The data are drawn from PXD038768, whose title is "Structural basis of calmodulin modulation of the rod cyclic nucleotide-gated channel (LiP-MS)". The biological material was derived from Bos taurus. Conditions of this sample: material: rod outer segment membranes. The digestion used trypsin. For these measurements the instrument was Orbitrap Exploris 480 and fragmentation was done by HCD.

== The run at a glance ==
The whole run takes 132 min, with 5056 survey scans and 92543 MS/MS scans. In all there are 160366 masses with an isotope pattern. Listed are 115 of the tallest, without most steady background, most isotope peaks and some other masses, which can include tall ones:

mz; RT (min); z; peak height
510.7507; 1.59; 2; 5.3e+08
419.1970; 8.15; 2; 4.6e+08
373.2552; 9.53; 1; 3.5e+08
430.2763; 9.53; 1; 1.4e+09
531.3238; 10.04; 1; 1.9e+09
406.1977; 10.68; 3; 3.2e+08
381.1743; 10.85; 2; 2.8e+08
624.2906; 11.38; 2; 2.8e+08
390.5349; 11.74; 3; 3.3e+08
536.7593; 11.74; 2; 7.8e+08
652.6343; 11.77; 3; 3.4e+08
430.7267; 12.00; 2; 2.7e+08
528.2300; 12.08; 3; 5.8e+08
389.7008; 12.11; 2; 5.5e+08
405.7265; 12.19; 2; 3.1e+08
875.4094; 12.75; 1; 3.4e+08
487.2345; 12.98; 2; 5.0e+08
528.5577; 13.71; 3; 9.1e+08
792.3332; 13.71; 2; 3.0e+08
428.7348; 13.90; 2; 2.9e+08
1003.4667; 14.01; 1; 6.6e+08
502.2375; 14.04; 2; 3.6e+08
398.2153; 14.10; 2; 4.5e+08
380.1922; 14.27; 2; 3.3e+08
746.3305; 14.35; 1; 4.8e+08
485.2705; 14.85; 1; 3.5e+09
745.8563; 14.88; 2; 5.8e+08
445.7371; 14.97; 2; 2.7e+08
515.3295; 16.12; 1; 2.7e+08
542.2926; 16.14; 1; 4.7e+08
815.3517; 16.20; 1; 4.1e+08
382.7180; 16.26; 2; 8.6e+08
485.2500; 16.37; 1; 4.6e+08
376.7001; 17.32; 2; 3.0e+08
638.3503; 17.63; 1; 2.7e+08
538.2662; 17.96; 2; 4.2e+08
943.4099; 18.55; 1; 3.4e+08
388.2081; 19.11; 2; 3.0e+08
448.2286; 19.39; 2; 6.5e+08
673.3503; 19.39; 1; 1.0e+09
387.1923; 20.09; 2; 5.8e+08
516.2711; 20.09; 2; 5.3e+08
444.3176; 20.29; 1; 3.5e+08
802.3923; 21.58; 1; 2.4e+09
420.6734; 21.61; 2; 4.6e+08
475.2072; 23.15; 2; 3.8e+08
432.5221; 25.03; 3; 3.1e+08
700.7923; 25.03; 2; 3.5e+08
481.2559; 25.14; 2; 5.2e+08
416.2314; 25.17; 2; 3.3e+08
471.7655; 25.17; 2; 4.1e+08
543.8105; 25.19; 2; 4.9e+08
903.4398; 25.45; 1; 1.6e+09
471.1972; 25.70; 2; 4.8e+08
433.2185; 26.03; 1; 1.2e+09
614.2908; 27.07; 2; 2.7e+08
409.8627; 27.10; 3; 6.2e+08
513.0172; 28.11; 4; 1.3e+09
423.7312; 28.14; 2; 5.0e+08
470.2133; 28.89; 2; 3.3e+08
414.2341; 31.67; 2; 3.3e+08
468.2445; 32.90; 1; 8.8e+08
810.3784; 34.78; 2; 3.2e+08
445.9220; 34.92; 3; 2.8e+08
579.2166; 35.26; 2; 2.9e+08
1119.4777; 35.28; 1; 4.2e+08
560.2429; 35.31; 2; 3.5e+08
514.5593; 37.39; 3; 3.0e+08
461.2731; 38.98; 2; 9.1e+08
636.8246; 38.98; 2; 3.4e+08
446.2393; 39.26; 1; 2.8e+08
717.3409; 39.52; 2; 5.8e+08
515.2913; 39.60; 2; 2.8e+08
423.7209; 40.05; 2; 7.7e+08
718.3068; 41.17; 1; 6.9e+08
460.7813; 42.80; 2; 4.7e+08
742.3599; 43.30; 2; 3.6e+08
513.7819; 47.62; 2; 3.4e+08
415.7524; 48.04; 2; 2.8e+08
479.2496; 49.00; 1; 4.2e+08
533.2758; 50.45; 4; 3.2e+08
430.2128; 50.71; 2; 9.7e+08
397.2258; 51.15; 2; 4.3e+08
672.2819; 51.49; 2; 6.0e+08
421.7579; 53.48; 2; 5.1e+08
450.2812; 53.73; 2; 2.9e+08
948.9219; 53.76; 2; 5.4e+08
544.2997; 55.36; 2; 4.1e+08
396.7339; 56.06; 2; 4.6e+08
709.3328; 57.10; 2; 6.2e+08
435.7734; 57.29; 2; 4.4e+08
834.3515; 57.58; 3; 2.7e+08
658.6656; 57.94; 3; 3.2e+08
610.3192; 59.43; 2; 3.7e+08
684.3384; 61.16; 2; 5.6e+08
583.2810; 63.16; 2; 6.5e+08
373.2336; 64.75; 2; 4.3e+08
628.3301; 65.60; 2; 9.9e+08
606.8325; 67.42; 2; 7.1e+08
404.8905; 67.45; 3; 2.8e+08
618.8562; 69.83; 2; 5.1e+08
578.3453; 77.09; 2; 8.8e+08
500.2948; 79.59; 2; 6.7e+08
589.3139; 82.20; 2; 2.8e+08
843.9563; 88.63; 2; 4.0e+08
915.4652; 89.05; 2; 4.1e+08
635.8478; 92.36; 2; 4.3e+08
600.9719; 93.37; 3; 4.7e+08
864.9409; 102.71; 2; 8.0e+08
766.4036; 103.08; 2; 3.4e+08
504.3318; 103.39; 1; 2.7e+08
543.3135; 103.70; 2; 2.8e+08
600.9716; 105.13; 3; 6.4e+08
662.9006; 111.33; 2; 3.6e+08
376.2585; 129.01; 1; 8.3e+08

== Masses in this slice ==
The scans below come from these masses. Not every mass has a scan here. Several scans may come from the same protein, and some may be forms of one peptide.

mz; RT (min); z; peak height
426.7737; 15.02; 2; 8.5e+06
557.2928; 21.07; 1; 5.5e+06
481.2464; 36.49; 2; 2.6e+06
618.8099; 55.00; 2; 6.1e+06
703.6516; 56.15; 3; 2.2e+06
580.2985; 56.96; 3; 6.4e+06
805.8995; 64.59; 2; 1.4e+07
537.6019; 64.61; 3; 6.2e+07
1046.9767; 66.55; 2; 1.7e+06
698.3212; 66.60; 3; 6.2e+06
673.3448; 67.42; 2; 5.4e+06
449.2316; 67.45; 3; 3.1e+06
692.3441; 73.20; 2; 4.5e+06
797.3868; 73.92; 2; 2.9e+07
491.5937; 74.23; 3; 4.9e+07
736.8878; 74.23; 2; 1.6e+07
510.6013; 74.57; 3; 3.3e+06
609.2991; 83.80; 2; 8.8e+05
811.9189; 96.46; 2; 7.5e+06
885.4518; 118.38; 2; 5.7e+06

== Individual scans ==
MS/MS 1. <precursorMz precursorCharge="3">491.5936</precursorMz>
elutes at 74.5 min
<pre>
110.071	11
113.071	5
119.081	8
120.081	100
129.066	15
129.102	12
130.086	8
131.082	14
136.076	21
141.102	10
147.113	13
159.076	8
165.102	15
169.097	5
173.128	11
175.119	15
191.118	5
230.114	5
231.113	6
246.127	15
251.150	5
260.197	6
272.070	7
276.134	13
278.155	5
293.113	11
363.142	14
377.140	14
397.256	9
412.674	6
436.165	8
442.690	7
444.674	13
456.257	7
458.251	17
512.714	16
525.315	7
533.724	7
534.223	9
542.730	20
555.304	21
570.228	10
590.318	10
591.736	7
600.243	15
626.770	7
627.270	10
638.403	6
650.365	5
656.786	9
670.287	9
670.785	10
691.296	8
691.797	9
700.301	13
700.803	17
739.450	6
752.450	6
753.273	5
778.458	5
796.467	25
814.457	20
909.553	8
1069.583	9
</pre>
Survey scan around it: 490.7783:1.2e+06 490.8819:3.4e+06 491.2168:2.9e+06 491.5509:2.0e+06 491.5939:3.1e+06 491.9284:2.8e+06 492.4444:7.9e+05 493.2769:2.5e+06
Peak assignments: {"y1 +K": 147.11, "y2 +L": 260.20, "y3 +H": 397.26, "y4 +Q": 525.32, "y5 +I": 638.40, "y6 +T": 739.45, "y7 +G": 796.47, "y8 +L": 909.55, "y9 +C[Carbamidomethyl]": 1069.58, "b2 +GA": 129.07, "b3 +F": 276.13, "y1-18": 129.10, "y1-17": 130.09, "y7-18": 778.46, "y10-18^2+": 590.32, "internal FQC[Carbamidomethyl]": 436.17, "Imm-H": 110.07, "Imm-F": 120.08}
ID: GAFQC[Carbamidomethyl]LGTIQHLK
Reliability: 99%

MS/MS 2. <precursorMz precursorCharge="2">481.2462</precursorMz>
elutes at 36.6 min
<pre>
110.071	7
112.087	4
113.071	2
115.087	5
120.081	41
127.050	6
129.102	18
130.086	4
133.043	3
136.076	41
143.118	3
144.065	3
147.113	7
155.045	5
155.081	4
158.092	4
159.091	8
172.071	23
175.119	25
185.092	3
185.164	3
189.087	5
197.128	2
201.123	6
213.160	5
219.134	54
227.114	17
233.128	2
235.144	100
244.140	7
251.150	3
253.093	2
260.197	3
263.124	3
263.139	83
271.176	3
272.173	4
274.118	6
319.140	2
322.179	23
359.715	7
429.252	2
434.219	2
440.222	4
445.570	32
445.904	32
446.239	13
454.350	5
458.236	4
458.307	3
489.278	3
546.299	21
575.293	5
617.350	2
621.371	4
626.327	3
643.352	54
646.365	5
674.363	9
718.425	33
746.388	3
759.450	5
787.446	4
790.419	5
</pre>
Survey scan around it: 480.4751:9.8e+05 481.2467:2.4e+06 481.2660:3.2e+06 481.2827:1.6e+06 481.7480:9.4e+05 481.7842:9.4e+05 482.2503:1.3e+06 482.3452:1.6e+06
Peak assignments: {"y1 +R": 175.12, "y4 +SVQ": 489.28, "y5 +G": 546.30, "y6 +P": 643.35, "y6^2+": 322.18, "y7 +F": 790.42, "b2 +GN": 172.07, "b3 +F": 319.14, "y1-17": 158.09, "y6-17": 626.33, "b2-17": 155.05, "Imm-R-17": 112.09, "Imm-F": 120.08}
ID: GNFPGSVQR
Reliability: 99%

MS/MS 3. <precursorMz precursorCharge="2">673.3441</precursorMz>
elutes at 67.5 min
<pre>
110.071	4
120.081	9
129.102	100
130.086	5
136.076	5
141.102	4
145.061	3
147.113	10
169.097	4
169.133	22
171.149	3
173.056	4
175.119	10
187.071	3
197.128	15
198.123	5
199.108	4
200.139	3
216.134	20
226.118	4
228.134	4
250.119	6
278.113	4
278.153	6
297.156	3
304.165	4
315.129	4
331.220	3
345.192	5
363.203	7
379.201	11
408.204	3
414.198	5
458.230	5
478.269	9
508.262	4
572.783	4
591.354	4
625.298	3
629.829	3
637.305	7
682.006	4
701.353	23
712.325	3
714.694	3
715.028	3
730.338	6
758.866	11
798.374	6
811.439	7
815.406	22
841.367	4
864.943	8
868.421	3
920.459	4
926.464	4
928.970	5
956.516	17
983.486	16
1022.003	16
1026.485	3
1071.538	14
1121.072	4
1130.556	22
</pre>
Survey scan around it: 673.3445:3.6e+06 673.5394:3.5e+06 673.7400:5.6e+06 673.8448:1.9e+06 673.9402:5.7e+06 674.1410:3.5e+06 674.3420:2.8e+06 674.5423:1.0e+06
Peak assignments: {"y1 +K": 147.11, "y2 +M": 278.15, "y3 +T": 379.20, "y4 +V": 478.27, "y5 +I": 591.35, "y7 +GY": 811.44, "y8 +D": 926.46, "y9 +G": 983.49, "y10 +F": 1130.56, "y11^2+ +K": 629.83, "b2 +SK": 216.13, "b3 +F": 363.20, "b8": 868.42, "y1-18": 129.10, "y1-17": 130.09, "b2-18": 198.12, "b2-17": 199.11, "b3-18": 345.19, "Imm-F": 120.08, "Imm-Y": 136.08}
ID: SKFGDGYIVTMK
Reliability: 99%

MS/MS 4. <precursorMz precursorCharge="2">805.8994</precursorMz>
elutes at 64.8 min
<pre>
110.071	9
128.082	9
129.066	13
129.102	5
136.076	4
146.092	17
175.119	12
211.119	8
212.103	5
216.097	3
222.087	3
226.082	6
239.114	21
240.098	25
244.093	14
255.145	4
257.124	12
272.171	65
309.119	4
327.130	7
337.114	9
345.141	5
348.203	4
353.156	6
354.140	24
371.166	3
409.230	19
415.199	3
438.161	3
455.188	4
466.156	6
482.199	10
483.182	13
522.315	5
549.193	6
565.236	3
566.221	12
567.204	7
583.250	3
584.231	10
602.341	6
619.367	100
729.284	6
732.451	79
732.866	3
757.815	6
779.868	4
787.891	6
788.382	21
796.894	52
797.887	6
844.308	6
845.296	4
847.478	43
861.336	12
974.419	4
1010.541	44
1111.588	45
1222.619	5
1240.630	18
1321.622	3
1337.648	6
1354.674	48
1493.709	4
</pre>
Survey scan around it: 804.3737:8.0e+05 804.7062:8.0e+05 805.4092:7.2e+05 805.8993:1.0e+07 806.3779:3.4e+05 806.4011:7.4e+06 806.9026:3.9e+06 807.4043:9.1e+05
Peak assignments: {"y1 +R": 175.12, "y2 +P": 272.17, "y3 +H": 409.23, "y4 +L": 522.32, "y5 +P": 619.37, "y6 +L": 732.45, "y7 +D": 847.48, "y8 +Y": 1010.54, "y9 +T": 1111.59, "y10 +E": 1240.63, "y11 +N": 1354.67, "b2 +QQ": 257.12, "b3 +N": 371.17, "y2-17": 255.15, "y5-17": 602.34, "y10-18": 1222.62, "y11-17": 1337.65, "y12-18^2+": 732.87, "b2-18": 239.11, "b2-17": 240.10, "b3-18": 353.16, "b3-17": 354.14, "b4-18": 482.20, "b4-17": 483.18, "b5-18": 583.25, "b5-17": 584.23, "b7-18": 861.34, "b8-18": 974.42, "b11-18": 1321.62, "precursor-18^2+": 796.89, "internal NE-28": 216.10, "internal NE-18": 226.08, "internal NE": 244.09, "internal NET-18": 327.13, "internal NET": 345.14, "internal PLH": 348.20, "Imm-H": 110.07, "Imm-Y": 136.08}
ID: QQNETYDLPLHPR
Reliability: 99%

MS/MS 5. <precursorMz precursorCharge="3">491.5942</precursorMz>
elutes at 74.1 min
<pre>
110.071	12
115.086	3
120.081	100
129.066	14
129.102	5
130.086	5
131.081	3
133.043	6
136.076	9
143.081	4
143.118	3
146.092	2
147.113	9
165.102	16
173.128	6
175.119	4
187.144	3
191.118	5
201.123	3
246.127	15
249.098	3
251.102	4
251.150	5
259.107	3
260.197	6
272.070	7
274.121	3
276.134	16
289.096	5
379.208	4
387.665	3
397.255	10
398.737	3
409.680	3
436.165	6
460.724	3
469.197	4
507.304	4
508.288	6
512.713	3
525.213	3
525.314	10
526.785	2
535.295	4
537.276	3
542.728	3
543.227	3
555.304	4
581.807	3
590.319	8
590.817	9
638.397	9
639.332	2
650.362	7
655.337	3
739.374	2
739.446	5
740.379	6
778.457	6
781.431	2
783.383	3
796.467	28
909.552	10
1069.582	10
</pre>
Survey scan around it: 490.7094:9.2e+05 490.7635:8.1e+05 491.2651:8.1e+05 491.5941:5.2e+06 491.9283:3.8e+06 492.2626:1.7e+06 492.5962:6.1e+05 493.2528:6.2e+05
Same precursor as scan 1 and at about the same time. The peaks in common include that scan's y2, y3, y4, y5, y6, y7, y8 and y9.
Peak assignments: {"y1 +K": 147.11, "y2 +L": 260.20, "y3 +H": 397.26, "y4 +Q": 525.31, "y5 +I": 638.40, "y6 +T": 739.45, "y7 +G": 796.47, "y7^2+": 398.74, "y8 +L": 909.55, "y9 +C[Carbamidomethyl]": 1069.58, "y9^2+": 535.30, "b2 +GA": 129.07, "b3 +F": 276.13, "y1-18": 129.10, "y1-17": 130.09, "y4-18": 507.30, "y4-17": 508.29, "y7-18": 778.46, "y9-17^2+": 526.79, "y10-18^2+": 590.32, "internal C[Carbamidomethyl]L-28": 246.13, "internal HL": 251.15, "internal C[Carbamidomethyl]L": 274.12, "internal QC[Carbamidomethyl]": 289.10, "internal IQH": 379.21, "internal FQC[Carbamidomethyl]": 436.17, "Imm-H": 110.07, "Imm-F": 120.08, "Imm-C(cam)": 133.04, "y10-18^2+ iso1": 590.82}
ID: GAFQC[Carbamidomethyl]LGTIQHLK
Reliability: 99%

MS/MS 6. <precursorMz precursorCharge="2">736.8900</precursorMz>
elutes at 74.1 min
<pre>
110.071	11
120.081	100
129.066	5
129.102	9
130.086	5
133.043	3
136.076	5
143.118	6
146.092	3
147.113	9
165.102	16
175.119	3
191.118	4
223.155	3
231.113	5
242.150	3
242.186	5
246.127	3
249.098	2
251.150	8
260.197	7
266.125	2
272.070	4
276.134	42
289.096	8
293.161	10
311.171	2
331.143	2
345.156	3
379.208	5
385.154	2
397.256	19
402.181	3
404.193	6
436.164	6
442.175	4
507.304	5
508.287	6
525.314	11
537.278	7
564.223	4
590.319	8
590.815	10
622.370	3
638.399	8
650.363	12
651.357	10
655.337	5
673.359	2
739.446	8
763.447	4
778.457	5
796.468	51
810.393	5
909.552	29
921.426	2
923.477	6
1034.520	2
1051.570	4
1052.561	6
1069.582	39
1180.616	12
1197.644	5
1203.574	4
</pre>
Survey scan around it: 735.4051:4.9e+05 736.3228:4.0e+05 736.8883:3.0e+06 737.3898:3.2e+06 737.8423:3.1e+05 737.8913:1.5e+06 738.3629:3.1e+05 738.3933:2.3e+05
Same neutral mass as scan 5, in a different charge state and at about the same time. Recurring here: scan 5's y2, y3, y4, y5, y6, y7, y8 and y9.
Peak assignments: {"y1 +K": 147.11, "y2 +L": 260.20, "y3 +H": 397.26, "y4 +Q": 525.31, "y5 +I": 638.40, "y6 +T": 739.45, "y7 +G": 796.47, "y8 +L": 909.55, "y9 +C[Carbamidomethyl]": 1069.58, "y10 +Q": 1197.64, "b2 +GA": 129.07, "b3 +F": 276.13, "b4 +Q": 404.19, "b5 +C[Carbamidomethyl]": 564.22, "y1-18": 129.10, "y1-17": 130.09, "y2-18": 242.19, "y4-18": 507.30, "y4-17": 508.29, "y7-18": 778.46, "y9-18": 1051.57, "y9-17": 1052.56, "y10-17": 1180.62, "y10-18^2+": 590.32, "y10-17^2+": 590.82, "internal HL-28": 223.16, "internal IQ": 242.15, "internal HL": 251.15, "internal QH": 266.13, "internal QC[Carbamidomethyl]": 289.10, "internal C[Carbamidomethyl]LG": 331.14, "internal IQH": 379.21, "internal QC[Carbamidomethyl]L": 402.18, "internal FQC[Carbamidomethyl]": 436.16, "Imm-H": 110.07, "Imm-F": 120.08, "Imm-C(cam)": 133.04}
ID: GAFQC[Carbamidomethyl]LGTIQHLK
Reliability: 99%

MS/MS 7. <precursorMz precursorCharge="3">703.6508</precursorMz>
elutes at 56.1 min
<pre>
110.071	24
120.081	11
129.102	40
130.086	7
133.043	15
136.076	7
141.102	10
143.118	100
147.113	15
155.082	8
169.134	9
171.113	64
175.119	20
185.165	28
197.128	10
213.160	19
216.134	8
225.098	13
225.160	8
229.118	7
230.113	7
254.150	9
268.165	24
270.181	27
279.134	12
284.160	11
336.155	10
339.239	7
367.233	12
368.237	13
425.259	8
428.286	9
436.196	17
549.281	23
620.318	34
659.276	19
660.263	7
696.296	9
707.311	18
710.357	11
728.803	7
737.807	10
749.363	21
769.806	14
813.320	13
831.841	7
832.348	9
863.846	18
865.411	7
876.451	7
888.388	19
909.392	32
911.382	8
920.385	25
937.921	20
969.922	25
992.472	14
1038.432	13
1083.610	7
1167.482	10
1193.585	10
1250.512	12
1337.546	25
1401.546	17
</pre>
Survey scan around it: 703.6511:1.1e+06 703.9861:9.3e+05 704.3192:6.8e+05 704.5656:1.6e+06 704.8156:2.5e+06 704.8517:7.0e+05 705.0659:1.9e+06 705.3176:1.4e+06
Peak assignments: {"y1 +R": 175.12, "y3 +C[Carbamidomethyl]T": 436.20, "y4 +L": 549.28, "y5 +A": 620.32, "y6 +E": 749.36, "y7 +C[Carbamidomethyl]": 909.39, "y8 +E": 1038.43, "y9 +E": 1167.48, "y11 +SM[Oxidation]": 1401.55, "y12^2+ +H": 769.81, "y13^2+ +S": 813.32, "y14^2+ +T": 863.85, "y15^2+ +L": 920.39, "y16^2+ +V": 969.92, "b2 +AV": 171.11, "b3 +V": 270.18, "y10-64": 1250.51, "y11-64": 1337.55, "y12-64^2+": 737.81, "y14-64^2+": 831.84, "y15-64^2+": 888.39, "y15-18^2+": 911.38, "y16-64^2+": 937.92, "a2": 143.12, "internal VL-28": 185.17, "internal VL": 213.16, "internal SH": 225.10, "Imm-H": 110.07, "Imm-C(cam)": 133.04, "y14-64^2+ iso1": 832.35}
ID: AVVLTSHSM[Oxidation]EEC[Carbamidomethyl]EALC[Carbamidomethyl]TR
Reliability: 99%

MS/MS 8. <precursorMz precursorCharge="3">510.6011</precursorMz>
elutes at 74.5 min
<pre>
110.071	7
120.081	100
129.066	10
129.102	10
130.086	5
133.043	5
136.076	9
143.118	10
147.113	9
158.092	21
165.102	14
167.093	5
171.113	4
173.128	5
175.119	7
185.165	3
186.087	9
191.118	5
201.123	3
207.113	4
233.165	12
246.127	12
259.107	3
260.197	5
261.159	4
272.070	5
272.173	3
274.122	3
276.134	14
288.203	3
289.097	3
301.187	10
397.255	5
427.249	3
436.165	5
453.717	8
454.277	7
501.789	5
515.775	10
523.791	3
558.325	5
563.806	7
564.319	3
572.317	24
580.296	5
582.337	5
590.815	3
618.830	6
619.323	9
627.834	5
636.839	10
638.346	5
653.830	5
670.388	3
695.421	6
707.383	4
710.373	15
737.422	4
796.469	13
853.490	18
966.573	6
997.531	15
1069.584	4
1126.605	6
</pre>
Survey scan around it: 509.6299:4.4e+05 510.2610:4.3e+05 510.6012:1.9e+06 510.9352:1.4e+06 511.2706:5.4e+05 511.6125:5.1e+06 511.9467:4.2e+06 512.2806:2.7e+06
Compared with scan 6, this peptide measures about 57.02 Da heavier. The peaks in common include scan 6's b2, b3, y1 and y2. Shifted by that mass: scan 6's y3 to 454.28, y4 to 582.34, y5 to 695.42, y6 to 796.47, y7 to 853.49.
Peak assignments: {"y1 +K": 147.11, "y2 +L": 260.20, "y3 +H[Carbamidomethyl]": 454.28, "y4 +Q": 582.34, "y5 +I": 695.42, "y6 +T": 796.47, "y7 +G": 853.49, "y7^2+": 427.25, "y8 +L": 966.57, "y9 +C[Carbamidomethyl]": 1126.61, "y9^2+": 563.81, "y10^2+ +Q": 627.83, "b2 +GA": 129.07, "b3 +F": 276.13, "y1-18": 129.10, "y1-17": 130.09, "y10-18^2+": 618.83, "y10-17^2+": 619.32, "internal LG-28": 143.12, "internal LG": 171.11, "internal C[Carbamidomethyl]L-28": 246.13, "internal C[Carbamidomethyl]L": 274.12, "internal QC[Carbamidomethyl]": 289.10, "internal FQC[Carbamidomethyl]": 436.17, "Imm-H": 110.07, "Imm-F": 120.08, "Imm-C(cam)": 133.04}
ID: GAFQC[Carbamidomethyl]LGTIQH[Carbamidomethyl]LK
Reliability: 75%
Other contenders: anything else (25%)

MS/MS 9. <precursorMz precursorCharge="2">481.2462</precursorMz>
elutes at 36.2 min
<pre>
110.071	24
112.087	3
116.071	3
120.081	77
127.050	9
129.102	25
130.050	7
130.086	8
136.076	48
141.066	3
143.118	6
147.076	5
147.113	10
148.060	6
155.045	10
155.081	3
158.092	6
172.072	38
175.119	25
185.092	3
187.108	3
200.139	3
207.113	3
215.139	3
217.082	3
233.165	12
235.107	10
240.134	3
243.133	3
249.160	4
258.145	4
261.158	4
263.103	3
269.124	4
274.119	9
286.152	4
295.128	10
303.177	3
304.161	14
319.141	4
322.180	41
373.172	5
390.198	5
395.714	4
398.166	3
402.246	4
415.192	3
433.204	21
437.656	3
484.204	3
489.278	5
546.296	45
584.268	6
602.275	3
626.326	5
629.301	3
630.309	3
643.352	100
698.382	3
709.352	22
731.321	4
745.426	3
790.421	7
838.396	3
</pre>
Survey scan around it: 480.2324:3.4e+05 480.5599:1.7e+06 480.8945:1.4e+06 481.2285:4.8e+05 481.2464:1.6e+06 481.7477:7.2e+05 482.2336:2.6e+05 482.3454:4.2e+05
The same precursor as scan 2 and at about the same time. Shared peaks include scan 2's b2, b3, y1, y4, y5, y6, y6^2+ and y7.
Peak assignments: {"y1 +R": 175.12, "y2 +Q": 303.18, "y3 +V": 402.25, "y4 +S": 489.28, "y5 +G": 546.30, "y6 +P": 643.35, "y6^2+": 322.18, "y7 +F": 790.42, "y7^2+": 395.71, "b2 +GN": 172.07, "b3 +F": 319.14, "y1-17": 158.09, "y2-17": 286.15, "y6-17": 626.33, "b2-17": 155.05, "internal PG": 155.08, "internal SV": 187.11, "Imm-R-17": 112.09, "Imm-F": 120.08}
ID: GNFPGSVQR
Reliability: 99%

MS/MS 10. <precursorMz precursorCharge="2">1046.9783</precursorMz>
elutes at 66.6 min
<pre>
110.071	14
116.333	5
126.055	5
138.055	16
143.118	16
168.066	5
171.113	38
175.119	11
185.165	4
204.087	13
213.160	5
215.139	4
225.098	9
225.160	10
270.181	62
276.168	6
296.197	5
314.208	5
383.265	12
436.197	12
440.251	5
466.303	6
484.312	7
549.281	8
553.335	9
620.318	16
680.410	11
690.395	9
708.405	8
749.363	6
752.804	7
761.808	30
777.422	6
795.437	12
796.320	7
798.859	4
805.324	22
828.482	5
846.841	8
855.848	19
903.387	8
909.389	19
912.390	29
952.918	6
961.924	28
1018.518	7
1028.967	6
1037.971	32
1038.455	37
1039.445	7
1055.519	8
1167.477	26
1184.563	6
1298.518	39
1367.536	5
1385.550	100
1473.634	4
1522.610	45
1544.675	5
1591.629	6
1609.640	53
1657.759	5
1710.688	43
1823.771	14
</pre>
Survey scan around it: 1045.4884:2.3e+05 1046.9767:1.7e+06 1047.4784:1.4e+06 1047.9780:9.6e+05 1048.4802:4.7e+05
Relative to scan 7, the neutral mass is about 15.99 Da lighter. Recurring here: scan 7's b3, y1, y3, y4, y5, y6, y7 and y9. Moved by the same mass, divided by the ion's charge: that scan's y11 to 1385.55, y12^2+ to 761.81, y13^2+ to 805.32, y14^2+ to 855.85, y15^2+ to 912.39.
Peak assignments: {"y1 +R": 175.12, "y2 +T": 276.17, "y3 +C[Carbamidomethyl]": 436.20, "y4 +L": 549.28, "y5 +A": 620.32, "y6 +E": 749.36, "y7 +C[Carbamidomethyl]": 909.39, "y9 +EE": 1167.48, "y10 +M": 1298.52, "y11 +S": 1385.55, "y12 +H": 1522.61, "y12^2+": 761.81, "y13 +S": 1609.64, "y13^2+": 805.32, "y14 +T": 1710.69, "y14^2+": 855.85, "y15 +L": 1823.77, "y15^2+": 912.39, "y16^2+ +V": 961.92, "b2 +AV": 171.11, "b3 +V": 270.18, "b4 +L": 383.27, "b5 +T": 484.31, "b7 +SH": 708.41, "b8 +S": 795.44, "b10 +ME": 1055.52, "b11 +E": 1184.56, "b13 +C[Carbamidomethyl]E": 1473.63, "b14 +A": 1544.68, "b15 +L": 1657.76, "y11-18": 1367.54, "y12-18^2+": 752.80, "y13-18": 1591.63, "y13-18^2+": 796.32, "y14-18^2+": 846.84, "y15-18^2+": 903.39, "y16-18^2+": 952.92, "b5-18": 466.30, "b6-18": 553.34, "b7-18": 690.40, "b8-18": 777.42, "a2": 143.12, "a7": 680.41, "precursor-18^2+": 1037.97, "precursor-17^2+": 1038.46, "internal VL-28": 185.17, "internal VL": 213.16, "internal LT": 215.14, "internal SH": 225.10, "internal VLT-18": 296.20, "internal VLT": 314.21, "Imm-H": 110.07}
ID: AVVLTSHSMEEC[Carbamidomethyl]EALC[Carbamidomethyl]TR
Reliability: 99%

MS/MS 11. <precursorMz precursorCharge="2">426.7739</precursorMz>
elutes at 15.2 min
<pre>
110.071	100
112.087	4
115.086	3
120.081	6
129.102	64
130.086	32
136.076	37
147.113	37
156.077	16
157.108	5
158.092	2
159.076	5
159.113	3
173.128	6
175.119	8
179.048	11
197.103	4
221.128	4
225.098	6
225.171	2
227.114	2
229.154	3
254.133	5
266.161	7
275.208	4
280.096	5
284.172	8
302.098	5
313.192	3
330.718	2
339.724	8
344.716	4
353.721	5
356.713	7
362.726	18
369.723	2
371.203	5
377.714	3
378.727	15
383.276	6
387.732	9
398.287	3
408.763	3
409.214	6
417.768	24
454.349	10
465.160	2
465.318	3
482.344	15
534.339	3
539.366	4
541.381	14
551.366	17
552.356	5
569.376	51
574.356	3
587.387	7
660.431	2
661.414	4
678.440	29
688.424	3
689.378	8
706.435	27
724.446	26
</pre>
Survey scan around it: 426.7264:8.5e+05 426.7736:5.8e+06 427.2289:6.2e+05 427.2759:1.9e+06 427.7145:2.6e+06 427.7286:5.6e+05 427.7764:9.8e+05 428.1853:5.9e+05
Peak assignments: {"y1 +K": 147.11, "y2 +H": 284.17, "y3 +S": 371.20, "b3 +RLL": 383.28, "b4 +V": 482.34, "b5 +S": 569.38, "b6 +H": 706.44, "b6^2+": 353.72, "y1-18": 129.10, "y1-17": 130.09, "y2-18": 266.16, "b4-17": 465.32, "b5-18": 551.37, "b6-18": 688.42, "b6-18^2+": 344.72, "a4": 454.35, "a5": 541.38, "a6": 678.44, "precursor-18^2+": 417.77, "internal SH-28": 197.10, "internal SH": 225.10, "Imm-H": 110.07, "Imm-R-17": 112.09}
ID: RLLVSHK
Reliability: 90%

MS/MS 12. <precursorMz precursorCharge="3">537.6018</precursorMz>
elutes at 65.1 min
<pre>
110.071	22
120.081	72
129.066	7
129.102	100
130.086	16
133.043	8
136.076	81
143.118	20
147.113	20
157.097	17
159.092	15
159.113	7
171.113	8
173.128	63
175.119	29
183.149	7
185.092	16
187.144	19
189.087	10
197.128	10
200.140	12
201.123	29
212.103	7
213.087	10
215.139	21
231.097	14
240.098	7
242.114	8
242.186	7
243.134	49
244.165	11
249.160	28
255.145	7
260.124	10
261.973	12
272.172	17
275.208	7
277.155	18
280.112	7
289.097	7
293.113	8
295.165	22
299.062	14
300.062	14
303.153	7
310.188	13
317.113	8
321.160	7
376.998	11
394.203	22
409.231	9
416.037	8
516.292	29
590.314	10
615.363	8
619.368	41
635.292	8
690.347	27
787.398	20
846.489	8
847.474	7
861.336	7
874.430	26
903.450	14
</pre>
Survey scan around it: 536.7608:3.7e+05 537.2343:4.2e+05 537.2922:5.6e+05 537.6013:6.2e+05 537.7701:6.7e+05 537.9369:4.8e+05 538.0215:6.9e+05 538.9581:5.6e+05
The same neutral mass as scan 4, at another charge and at about the same time. Shared peaks include scan 4's y1, y2, y3, y5 and y7.
Peak assignments: {"y1 +R": 175.12, "y2 +P": 272.17, "y3 +H": 409.23, "y5 +PL": 619.37, "y5^2+": 310.19, "y7 +DL": 847.47, "y2-17": 255.15, "b2-17": 240.10, "b7-18": 861.34, "Imm-H": 110.07, "Imm-Y": 136.08}
ID: QQNETYDLPLHPR
Reliability: 90%

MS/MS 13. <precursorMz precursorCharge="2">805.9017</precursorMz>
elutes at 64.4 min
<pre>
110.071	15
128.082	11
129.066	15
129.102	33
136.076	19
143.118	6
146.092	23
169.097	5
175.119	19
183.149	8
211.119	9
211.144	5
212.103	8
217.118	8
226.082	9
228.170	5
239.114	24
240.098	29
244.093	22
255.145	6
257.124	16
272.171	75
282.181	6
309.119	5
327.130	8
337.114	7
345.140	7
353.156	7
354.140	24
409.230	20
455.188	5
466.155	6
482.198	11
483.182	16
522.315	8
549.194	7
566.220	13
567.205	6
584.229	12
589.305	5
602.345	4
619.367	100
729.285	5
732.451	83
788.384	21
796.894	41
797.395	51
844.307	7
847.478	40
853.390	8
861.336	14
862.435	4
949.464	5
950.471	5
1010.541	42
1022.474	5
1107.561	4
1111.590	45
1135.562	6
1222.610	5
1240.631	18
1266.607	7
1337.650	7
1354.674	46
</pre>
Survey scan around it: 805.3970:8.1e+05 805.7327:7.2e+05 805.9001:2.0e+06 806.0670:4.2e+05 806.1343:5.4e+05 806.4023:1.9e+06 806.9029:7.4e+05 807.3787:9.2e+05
Same precursor as scan 4 and at about the same time. The peaks in common include scan 4's y4, y5, y6, y7, y8, y9, y10 and y11.
Peak assignments: {"y1 +R": 175.12, "y2 +P": 272.17, "y3 +H": 409.23, "y4 +L": 522.32, "y5 +P": 619.37, "y6 +L": 732.45, "y7 +D": 847.48, "y8 +Y": 1010.54, "y9 +T": 1111.59, "y10 +E": 1240.63, "y11 +N": 1354.67, "b2 +QQ": 257.12, "y2-17": 255.15, "y5-17": 602.35, "y10-18": 1222.61, "y11-17": 1337.65, "b2-18": 239.11, "b2-17": 240.10, "b3-18": 353.16, "b3-17": 354.14, "b4-18": 482.20, "b4-17": 483.18, "b5-17": 584.23, "b7-18": 861.34, "precursor-18^2+": 796.89, "internal LP-28": 183.15, "internal LP": 211.14, "internal NE-18": 226.08, "internal NE": 244.09, "internal NET-18": 327.13, "internal NET": 345.14, "Imm-H": 110.07, "Imm-Y": 136.08, "precursor-18^2+ iso1": 797.40}
ID: QQNETYDLPLHPR
Reliability: 99%

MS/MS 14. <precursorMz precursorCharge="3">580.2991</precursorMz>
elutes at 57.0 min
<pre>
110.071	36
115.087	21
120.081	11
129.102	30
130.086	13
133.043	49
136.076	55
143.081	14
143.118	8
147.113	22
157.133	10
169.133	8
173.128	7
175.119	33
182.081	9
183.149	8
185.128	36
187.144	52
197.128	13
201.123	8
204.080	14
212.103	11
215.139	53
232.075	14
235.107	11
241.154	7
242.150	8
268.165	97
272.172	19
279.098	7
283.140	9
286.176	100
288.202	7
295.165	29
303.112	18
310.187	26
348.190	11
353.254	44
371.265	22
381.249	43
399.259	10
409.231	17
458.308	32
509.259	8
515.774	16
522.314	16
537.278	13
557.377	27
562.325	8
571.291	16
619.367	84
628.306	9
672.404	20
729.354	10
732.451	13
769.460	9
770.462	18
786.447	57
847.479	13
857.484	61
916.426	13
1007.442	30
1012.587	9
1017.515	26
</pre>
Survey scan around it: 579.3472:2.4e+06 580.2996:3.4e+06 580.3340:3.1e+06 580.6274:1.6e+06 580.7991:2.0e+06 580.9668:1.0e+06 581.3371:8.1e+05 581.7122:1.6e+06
Against scan 13, the neutral mass is about 128.09 Da heavier. The peaks in common include scan 13's y1, y2, y3, y4, y5, y6 and y7.
Peak assignments: {"y1 +R": 175.12, "y2 +P": 272.17, "y3 +H": 409.23, "y4 +L": 522.31, "y5 +P": 619.37, "y5^2+": 310.19, "y6 +L": 732.45, "y7 +D": 847.48, "b5": 628.31, "b6 +T": 729.35, "b8 +YD": 1007.44, "b2-18^2+": 120.08, "Imm-H": 110.07, "Imm-Y": 136.08}
ID: KQQNETYDLPLHPR
Reliability: 99%

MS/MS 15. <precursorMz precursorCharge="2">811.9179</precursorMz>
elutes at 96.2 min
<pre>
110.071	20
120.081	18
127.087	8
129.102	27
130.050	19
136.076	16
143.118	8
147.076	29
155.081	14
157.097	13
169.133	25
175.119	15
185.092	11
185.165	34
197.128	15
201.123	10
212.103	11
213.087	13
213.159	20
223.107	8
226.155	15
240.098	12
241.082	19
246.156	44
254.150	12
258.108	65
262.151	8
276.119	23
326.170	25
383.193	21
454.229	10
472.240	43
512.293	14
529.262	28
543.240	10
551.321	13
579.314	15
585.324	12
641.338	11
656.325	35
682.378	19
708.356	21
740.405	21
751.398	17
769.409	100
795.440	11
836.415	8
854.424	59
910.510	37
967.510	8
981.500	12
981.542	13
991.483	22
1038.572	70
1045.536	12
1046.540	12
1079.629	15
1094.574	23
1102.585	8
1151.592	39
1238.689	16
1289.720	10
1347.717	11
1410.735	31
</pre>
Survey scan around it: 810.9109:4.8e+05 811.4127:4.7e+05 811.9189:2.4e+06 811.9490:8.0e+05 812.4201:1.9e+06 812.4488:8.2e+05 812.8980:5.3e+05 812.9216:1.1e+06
Peak assignments: {"y1 +Q": 147.08, "y2 +E": 276.12, "y4 +PV": 472.24, "y5 +G": 529.26, "y8 +PDL": 854.42, "y9 +L": 967.51, "b2 +SP": 185.09, "b5 +KDD": 543.24, "b6 +L": 656.33, "b7 +L": 769.41, "b10 +PDL": 1094.57, "b11 +G": 1151.59, "b13 +PV": 1347.72, "y1-17": 130.05, "y2-18": 258.11, "y4-18": 454.23, "y8-18": 836.42, "b7-18": 751.40, "a2": 157.10, "internal GP-28": 127.09, "internal GP": 155.08, "internal PV-28": 169.13, "internal PV": 197.13, "internal PD": 213.09, "internal PK": 226.16, "internal GPV": 254.15, "internal LPD": 326.17, "internal PDLG": 383.19, "internal PDLGPV": 579.31, "internal PKDDLL": 682.38}
ID: SPKDDLLPDLGPVEQ
Reliability: 99%

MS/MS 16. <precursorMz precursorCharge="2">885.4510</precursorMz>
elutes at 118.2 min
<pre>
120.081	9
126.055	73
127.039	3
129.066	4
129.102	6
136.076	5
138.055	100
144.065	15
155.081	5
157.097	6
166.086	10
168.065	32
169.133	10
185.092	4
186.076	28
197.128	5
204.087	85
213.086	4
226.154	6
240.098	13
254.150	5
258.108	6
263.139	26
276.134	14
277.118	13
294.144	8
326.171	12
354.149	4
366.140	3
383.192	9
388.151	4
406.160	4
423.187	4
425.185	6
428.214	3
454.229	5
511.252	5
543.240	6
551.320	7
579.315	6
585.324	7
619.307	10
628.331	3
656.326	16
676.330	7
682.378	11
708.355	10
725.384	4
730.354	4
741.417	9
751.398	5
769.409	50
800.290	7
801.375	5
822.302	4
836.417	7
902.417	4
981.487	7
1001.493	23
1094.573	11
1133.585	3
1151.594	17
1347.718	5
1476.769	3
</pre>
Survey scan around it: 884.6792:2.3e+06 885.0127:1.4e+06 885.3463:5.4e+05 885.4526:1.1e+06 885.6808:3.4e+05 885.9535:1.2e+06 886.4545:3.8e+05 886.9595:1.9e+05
Compared with scan 15, this peptide measures about 147.07 Da heavier. Recurring here: scan 15's b2, b5, b6, b7, b10, b11 and b13. Moved by the same mass: that scan's y1 to 294.14 (y2 here), y2 to 423.19 (y3 here), y4 to 619.31 (y5 here), y5 to 676.33 (y6 here), y8 to 1001.49 (y9 here).
Peak assignments: {"y1 +F": 166.09, "y2 +Q": 294.14, "y3 +E": 423.19, "y5 +PV": 619.31, "y6 +G": 676.33, "y9 +PDL": 1001.49, "b2 +SP": 185.09, "b4 +KD": 428.21, "b5 +D": 543.24, "b6 +L": 656.33, "b7 +L": 769.41, "b9 +PD": 981.49, "b10 +L": 1094.57, "b11 +G": 1151.59, "b13 +PV": 1347.72, "b14 +E": 1476.77, "y2-18": 276.13, "y2-17": 277.12, "y3-17": 406.16, "b7-18": 751.40, "b11-18": 1133.59, "a2": 157.10, "a6": 628.33, "a7": 741.42, "internal GPV": 254.15, "internal LPD": 326.17, "internal PDLG": 383.19, "internal PVEQ": 454.23, "internal PDLGPV": 579.32, "internal PKDDLL": 682.38, "Imm-F": 120.08}
ID: SPKDDLLPDLGPVEQF
Reliability: 99%

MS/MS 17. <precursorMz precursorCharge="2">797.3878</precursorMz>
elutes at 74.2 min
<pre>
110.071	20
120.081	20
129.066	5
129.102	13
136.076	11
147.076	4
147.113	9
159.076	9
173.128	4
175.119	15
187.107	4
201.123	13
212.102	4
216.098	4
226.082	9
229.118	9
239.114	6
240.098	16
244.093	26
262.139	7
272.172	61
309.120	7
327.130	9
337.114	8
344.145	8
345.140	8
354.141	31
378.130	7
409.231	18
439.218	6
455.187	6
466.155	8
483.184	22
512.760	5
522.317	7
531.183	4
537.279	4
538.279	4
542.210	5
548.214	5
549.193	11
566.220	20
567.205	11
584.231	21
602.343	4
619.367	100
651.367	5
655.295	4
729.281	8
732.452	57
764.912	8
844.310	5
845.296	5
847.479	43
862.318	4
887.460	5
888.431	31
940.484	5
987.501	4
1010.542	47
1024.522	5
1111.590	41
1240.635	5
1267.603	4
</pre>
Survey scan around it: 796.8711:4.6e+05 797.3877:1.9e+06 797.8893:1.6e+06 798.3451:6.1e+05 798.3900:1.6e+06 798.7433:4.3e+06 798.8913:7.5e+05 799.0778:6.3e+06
Against scan 12, the neutral mass is about 17.02 Da lighter. Shared peaks include scan 12's y1, y2, y3, y5 and y7.
Peak assignments: {"y1 +R": 175.12, "y2 +P": 272.17, "y3 +H": 409.23, "y4 +L": 522.32, "y5 +P": 619.37, "y6 +L": 732.45, "y7 +D": 847.48, "y8 +Y": 1010.54, "y9 +T": 1111.59, "y10 +E": 1240.64, "b2 +[Gln->pyro-Glu]-QQ": 240.10, "b3 +N": 354.14, "b4 +E": 483.18, "b5 +T": 584.23, "b7 +YD": 862.32, "y5-17": 602.34, "b3-17": 337.11, "b4-17": 466.16, "b5-18": 566.22, "b5-17": 567.21, "b6-18": 729.28, "b7-18": 844.31, "b7-17": 845.30, "a2": 212.10, "a4": 455.19, "internal DL-28": 201.12, "internal NE-28": 216.10, "internal NE-18": 226.08, "internal DL": 229.12, "internal NE": 244.09, "internal NET-18": 327.13, "internal NET": 345.14, "Imm-H": 110.07, "Imm-Y": 136.08}
ID: [Gln->pyro-Glu]-QQNETYDLPLHPR
Reliability: 99%

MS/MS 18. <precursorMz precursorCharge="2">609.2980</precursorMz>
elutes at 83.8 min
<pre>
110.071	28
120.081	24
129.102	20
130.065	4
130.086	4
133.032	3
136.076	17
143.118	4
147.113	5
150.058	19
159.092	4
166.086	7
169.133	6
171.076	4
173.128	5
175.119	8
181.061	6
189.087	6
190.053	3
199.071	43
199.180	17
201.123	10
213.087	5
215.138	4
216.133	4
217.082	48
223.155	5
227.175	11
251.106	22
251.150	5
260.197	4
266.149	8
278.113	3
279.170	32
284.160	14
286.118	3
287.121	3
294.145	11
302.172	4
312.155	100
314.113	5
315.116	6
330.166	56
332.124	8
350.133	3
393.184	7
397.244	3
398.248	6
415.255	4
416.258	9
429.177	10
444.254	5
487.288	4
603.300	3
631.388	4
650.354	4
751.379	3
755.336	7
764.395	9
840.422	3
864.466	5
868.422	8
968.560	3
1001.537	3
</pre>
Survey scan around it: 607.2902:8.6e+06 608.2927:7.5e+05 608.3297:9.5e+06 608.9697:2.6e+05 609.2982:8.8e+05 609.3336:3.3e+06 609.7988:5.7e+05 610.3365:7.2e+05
Relative to scan 3, the neutral mass is about 128.09 Da lighter. The peaks in common include that scan's b2 and b8. Moved by the same mass: scan 3's y2 to 150.06 (y1 here), y3 to 251.11 (y2 here).
Peak assignments: {"y1 +M": 150.06, "y2 +T": 251.11, "b2 +SK": 216.13, "b7": 755.34, "b8 +I": 868.42, "a8": 840.42, "Imm-F": 120.08, "Imm-Y": 136.08}
ID: SKFGDGYIVTM
Reliability: 70%
Other contenders: anything else (30%)

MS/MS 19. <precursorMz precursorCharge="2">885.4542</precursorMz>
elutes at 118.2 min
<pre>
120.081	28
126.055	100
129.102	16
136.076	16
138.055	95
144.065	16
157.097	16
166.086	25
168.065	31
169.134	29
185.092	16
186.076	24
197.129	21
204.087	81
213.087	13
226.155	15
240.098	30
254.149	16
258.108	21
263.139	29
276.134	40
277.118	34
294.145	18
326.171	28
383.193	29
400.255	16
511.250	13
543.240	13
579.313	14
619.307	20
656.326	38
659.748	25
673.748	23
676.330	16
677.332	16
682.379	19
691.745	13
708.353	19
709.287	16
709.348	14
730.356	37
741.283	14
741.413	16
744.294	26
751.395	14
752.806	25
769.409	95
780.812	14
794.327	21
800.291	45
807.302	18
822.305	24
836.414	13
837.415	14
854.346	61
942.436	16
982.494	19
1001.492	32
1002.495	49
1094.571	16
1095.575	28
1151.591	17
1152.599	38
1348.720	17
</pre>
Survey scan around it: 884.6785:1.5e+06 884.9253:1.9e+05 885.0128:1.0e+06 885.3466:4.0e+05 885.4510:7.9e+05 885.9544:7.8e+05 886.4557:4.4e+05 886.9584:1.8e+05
Same precursor as scan 16 and at about the same time. Recurring here: scan 16's b7, b10, b11, y1, y2, y5, y6 and y9.
Peak assignments: {"y1 +F": 166.09, "y2 +Q": 294.15, "y5 +PVE": 619.31, "y6 +G": 676.33, "y9 +PDL": 1001.49, "b2 +SP": 185.09, "b5 +KDD": 543.24, "b6 +L": 656.33, "b7 +L": 769.41, "b10 +PDL": 1094.57, "b11 +G": 1151.59, "y2-18": 276.13, "y2-17": 277.12, "b7-18": 751.40, "a2": 157.10, "a7": 741.41, "internal GPV": 254.15, "internal LPD": 326.17, "internal PDLG": 383.19, "internal PDLGPV": 579.31, "internal PKDDLL": 682.38, "Imm-F": 120.08}
ID: SPKDDLLPDLGPVEQF
Reliability: 99%

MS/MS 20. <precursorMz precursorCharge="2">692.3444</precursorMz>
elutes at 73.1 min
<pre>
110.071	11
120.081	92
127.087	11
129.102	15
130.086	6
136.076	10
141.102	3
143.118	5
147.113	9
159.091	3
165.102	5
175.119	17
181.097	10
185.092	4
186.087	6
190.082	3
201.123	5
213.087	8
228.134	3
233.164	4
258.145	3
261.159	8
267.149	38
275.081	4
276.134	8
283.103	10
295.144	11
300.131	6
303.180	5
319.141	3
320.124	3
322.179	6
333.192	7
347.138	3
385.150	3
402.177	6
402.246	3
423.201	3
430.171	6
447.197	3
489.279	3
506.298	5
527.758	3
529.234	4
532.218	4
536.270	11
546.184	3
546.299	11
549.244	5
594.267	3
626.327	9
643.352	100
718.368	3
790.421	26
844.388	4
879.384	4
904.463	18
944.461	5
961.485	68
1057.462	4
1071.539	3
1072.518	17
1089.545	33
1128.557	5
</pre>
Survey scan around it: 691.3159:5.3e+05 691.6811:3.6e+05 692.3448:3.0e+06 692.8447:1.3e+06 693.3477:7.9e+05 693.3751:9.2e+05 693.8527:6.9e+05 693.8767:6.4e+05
Against scan 2, this peptide measures about 422.20 Da heavier. Shared peaks include scan 2's y1, y4, y5, y6, y6^2+ and y7. Moved by the same mass: scan 2's b2 to 594.27 (b5 here).
Peak assignments: {"y1 +R": 175.12, "y2 +Q": 303.18, "y3 +V": 402.25, "y4 +S": 489.28, "y5 +G": 546.30, "y6 +P": 643.35, "y6^2+": 322.18, "y7 +F": 790.42, "y8 +N": 904.46, "y9 +G": 961.49, "y10 +Q": 1089.55, "b2 +FF": 295.14, "b3 +Q": 423.20, "b5 +GN": 594.27, "y6-17": 626.33, "y9-17": 944.46, "y10-18": 1071.54, "y10-17": 1072.52, "y10-18^2+": 536.27, "a2": 267.15, "internal QG": 186.09, "internal VQ": 228.13, "internal FQ": 276.13, "internal QGN": 300.13, "internal GNF": 319.14, "internal FQGN": 447.20, "Imm-F": 120.08}
ID: FFQGNFPGSVQR
Reliability: 99%

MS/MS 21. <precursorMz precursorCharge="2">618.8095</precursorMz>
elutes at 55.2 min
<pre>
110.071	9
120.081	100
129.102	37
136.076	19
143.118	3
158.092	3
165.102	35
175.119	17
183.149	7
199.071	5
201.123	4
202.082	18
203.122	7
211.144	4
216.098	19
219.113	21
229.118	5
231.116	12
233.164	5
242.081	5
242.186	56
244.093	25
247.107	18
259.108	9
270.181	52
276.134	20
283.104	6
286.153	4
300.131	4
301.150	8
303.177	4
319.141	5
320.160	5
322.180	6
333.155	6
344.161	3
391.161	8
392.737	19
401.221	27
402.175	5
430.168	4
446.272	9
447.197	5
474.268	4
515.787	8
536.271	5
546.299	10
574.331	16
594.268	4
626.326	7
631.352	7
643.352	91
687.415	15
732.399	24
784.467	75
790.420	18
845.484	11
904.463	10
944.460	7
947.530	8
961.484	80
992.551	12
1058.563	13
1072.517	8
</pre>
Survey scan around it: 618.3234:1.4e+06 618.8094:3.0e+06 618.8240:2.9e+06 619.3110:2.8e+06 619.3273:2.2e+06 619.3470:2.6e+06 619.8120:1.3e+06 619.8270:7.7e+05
Relative to scan 20, the neutral mass is about 147.07 Da lighter. Shared peaks include scan 20's y1, y2, y5, y6, y6^2+, y7, y8 and y9. Shifted by that mass: that scan's b3 to 276.13 (b2 here), b5 to 447.20 (b4 here).
Peak assignments: {"y1 +R": 175.12, "y2 +Q": 303.18, "y5 +GSV": 546.30, "y6 +P": 643.35, "y6^2+": 322.18, "y7 +F": 790.42, "y8 +N": 904.46, "y9 +G": 961.48, "b2 +FQ": 276.13, "b3 +G": 333.16, "b4 +N": 447.20, "b5 +F": 594.27, "y1-17": 158.09, "y2-17": 286.15, "y6-17": 626.33, "y9-17": 944.46, "y10-17": 1072.52, "y10-18^2+": 536.27, "b2-17": 259.11, "b4-17": 430.17, "internal QGN": 300.13, "internal GNF": 319.14, "Imm-F": 120.08}
ID: FQGNFPGSVQR
Reliability: 99%

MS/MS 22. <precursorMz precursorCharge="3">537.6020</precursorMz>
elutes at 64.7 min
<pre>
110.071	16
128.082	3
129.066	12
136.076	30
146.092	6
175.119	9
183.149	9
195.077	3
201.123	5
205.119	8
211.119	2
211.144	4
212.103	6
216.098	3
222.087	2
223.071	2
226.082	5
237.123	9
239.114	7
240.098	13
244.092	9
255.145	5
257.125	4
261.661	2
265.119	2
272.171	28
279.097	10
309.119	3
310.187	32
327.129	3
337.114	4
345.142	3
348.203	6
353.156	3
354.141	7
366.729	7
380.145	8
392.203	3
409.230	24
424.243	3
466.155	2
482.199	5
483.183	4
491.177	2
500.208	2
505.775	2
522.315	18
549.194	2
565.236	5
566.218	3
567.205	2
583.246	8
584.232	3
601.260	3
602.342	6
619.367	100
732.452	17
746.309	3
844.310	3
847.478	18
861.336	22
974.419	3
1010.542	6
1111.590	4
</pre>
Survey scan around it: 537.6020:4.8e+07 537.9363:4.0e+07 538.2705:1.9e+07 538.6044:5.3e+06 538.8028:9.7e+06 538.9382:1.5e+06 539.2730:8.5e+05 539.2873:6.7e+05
The same neutral mass as scan 4, at another charge and at about the same time. Shared peaks include scan 4's y2, y3, y4, y5, y6, y7, y8 and y9.
Peak assignments: {"y1 +R": 175.12, "y2 +P": 272.17, "y3 +H": 409.23, "y3^2+": 205.12, "y4 +L": 522.32, "y4^2+": 261.66, "y5 +P": 619.37, "y5^2+": 310.19, "y6 +L": 732.45, "y6^2+": 366.73, "y7 +D": 847.48, "y7^2+": 424.24, "y8 +Y": 1010.54, "y8^2+": 505.78, "y9 +T": 1111.59, "b2 +QQ": 257.13, "b4 +NE": 500.21, "b5 +T": 601.26, "y2-17": 255.15, "y3-17": 392.20, "y5-17": 602.34, "b2-18": 239.11, "b2-17": 240.10, "b3-18": 353.16, "b3-17": 354.14, "b4-18": 482.20, "b4-17": 483.18, "b5-18": 583.25, "b5-17": 584.23, "b6-18": 746.31, "b7-18": 861.34, "b8-18": 974.42, "internal LP-28": 183.15, "internal LP": 211.14, "internal NE-28": 216.10, "internal NE-18": 226.08, "internal TY-28": 237.12, "internal NE": 244.09, "internal TY": 265.12, "internal YD": 279.10, "internal NET-18": 327.13, "internal NET": 345.14, "internal PLH": 348.20, "internal TYD": 380.15, "Imm-H": 110.07, "Imm-Y": 136.08}
ID: QQNETYDLPLHPR
Reliability: 99%

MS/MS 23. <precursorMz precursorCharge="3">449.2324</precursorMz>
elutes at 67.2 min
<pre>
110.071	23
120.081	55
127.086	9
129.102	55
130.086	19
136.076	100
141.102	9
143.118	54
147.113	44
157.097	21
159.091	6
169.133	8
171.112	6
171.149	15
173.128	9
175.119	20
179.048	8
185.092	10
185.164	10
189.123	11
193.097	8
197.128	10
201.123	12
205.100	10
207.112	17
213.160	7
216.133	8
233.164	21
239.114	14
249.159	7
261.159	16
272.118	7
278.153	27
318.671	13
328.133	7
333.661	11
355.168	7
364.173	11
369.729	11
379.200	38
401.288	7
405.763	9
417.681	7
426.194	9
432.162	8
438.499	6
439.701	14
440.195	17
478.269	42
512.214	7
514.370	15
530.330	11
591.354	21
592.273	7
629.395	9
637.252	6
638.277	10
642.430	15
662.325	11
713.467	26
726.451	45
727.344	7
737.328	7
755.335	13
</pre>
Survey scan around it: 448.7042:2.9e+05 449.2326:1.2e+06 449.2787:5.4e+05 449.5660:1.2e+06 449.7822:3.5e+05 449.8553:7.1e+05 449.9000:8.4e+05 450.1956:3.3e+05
The same neutral mass as scan 3, at another charge and at about the same time. Shared peaks include scan 3's b2, y1, y2, y3, y4 and y5.
Peak assignments: {"y1 +K": 147.11, "y2 +M": 278.15, "y3 +T": 379.20, "y4 +V": 478.27, "y5 +I": 591.35, "b2 +SK": 216.13, "b6": 592.27, "b7 +Y": 755.34, "y1-18": 129.10, "y1-17": 130.09, "b7-18": 737.33, "a7": 727.34, "Imm-F": 120.08, "Imm-Y": 136.08}
ID: SKFGDGYIVTMK
Reliability: 99%
Another precursor seems to contribute: SPAQILLR [z=2] - y1 175.12, b2 185.09, y3 401.29, y4 514.37, y5 642.43, y6 713.47

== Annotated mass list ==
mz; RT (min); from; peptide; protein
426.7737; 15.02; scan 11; RLLVSHK; ABCA4
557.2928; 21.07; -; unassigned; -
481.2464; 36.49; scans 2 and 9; GNFPGSVQR; ABCA4
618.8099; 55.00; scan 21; FQGNFPGSVQR; ABCA4
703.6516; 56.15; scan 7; AVVLTSHSM[Oxidation]EEC[Carbamidomethyl]EALC[Carbamidomethyl]TR; ABCA4
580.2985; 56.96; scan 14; KQQNETYDLPLHPR; ABCA4
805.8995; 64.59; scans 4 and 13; QQNETYDLPLHPR; ABCA4
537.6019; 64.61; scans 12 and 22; QQNETYDLPLHPR; ABCA4
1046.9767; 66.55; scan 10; AVVLTSHSMEEC[Carbamidomethyl]EALC[Carbamidomethyl]TR; ABCA4
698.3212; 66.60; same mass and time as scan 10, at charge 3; AVVLTSHSMEEC[Carbamidomethyl]EALC[Carbamidomethyl]TR; ABCA4
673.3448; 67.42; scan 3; SKFGDGYIVTMK; ABCA4
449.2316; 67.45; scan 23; SKFGDGYIVTMK; ABCA4
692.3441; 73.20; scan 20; FFQGNFPGSVQR; ABCA4
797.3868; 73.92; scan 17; [Gln->pyro-Glu]-QQNETYDLPLHPR; ABCA4
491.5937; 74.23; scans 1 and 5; GAFQC[Carbamidomethyl]LGTIQHLK; ABCA4
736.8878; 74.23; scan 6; GAFQC[Carbamidomethyl]LGTIQHLK; ABCA4
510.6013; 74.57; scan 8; GAFQC[Carbamidomethyl]LGTIQH[Carbamidomethyl]LK (uncertain); ABCA4, if the peptide is right
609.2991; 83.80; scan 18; SKFGDGYIVTM (uncertain); ABCA4, if the peptide is right
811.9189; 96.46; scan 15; SPKDDLLPDLGPVEQ; ABCA4
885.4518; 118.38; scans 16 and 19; SPKDDLLPDLGPVEQF; ABCA4

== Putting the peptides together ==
- Scans 1, 2, 3, 4, 5, 6, 7, 9, 10, 11, 12, 13, 14, 15, 16, 17, 19, 20, 21, 22 and 23: 11 peptides of Retinal-specific phospholipid-transporting ATPase ABCA4 (ABCA4, F1MWM0). These scans cover residues 2120-2137, 2144-2168, 2171-2197, 2218-2224 and 2248-2261 of its 2281 residues. Scans 8 and 18 may belong here too.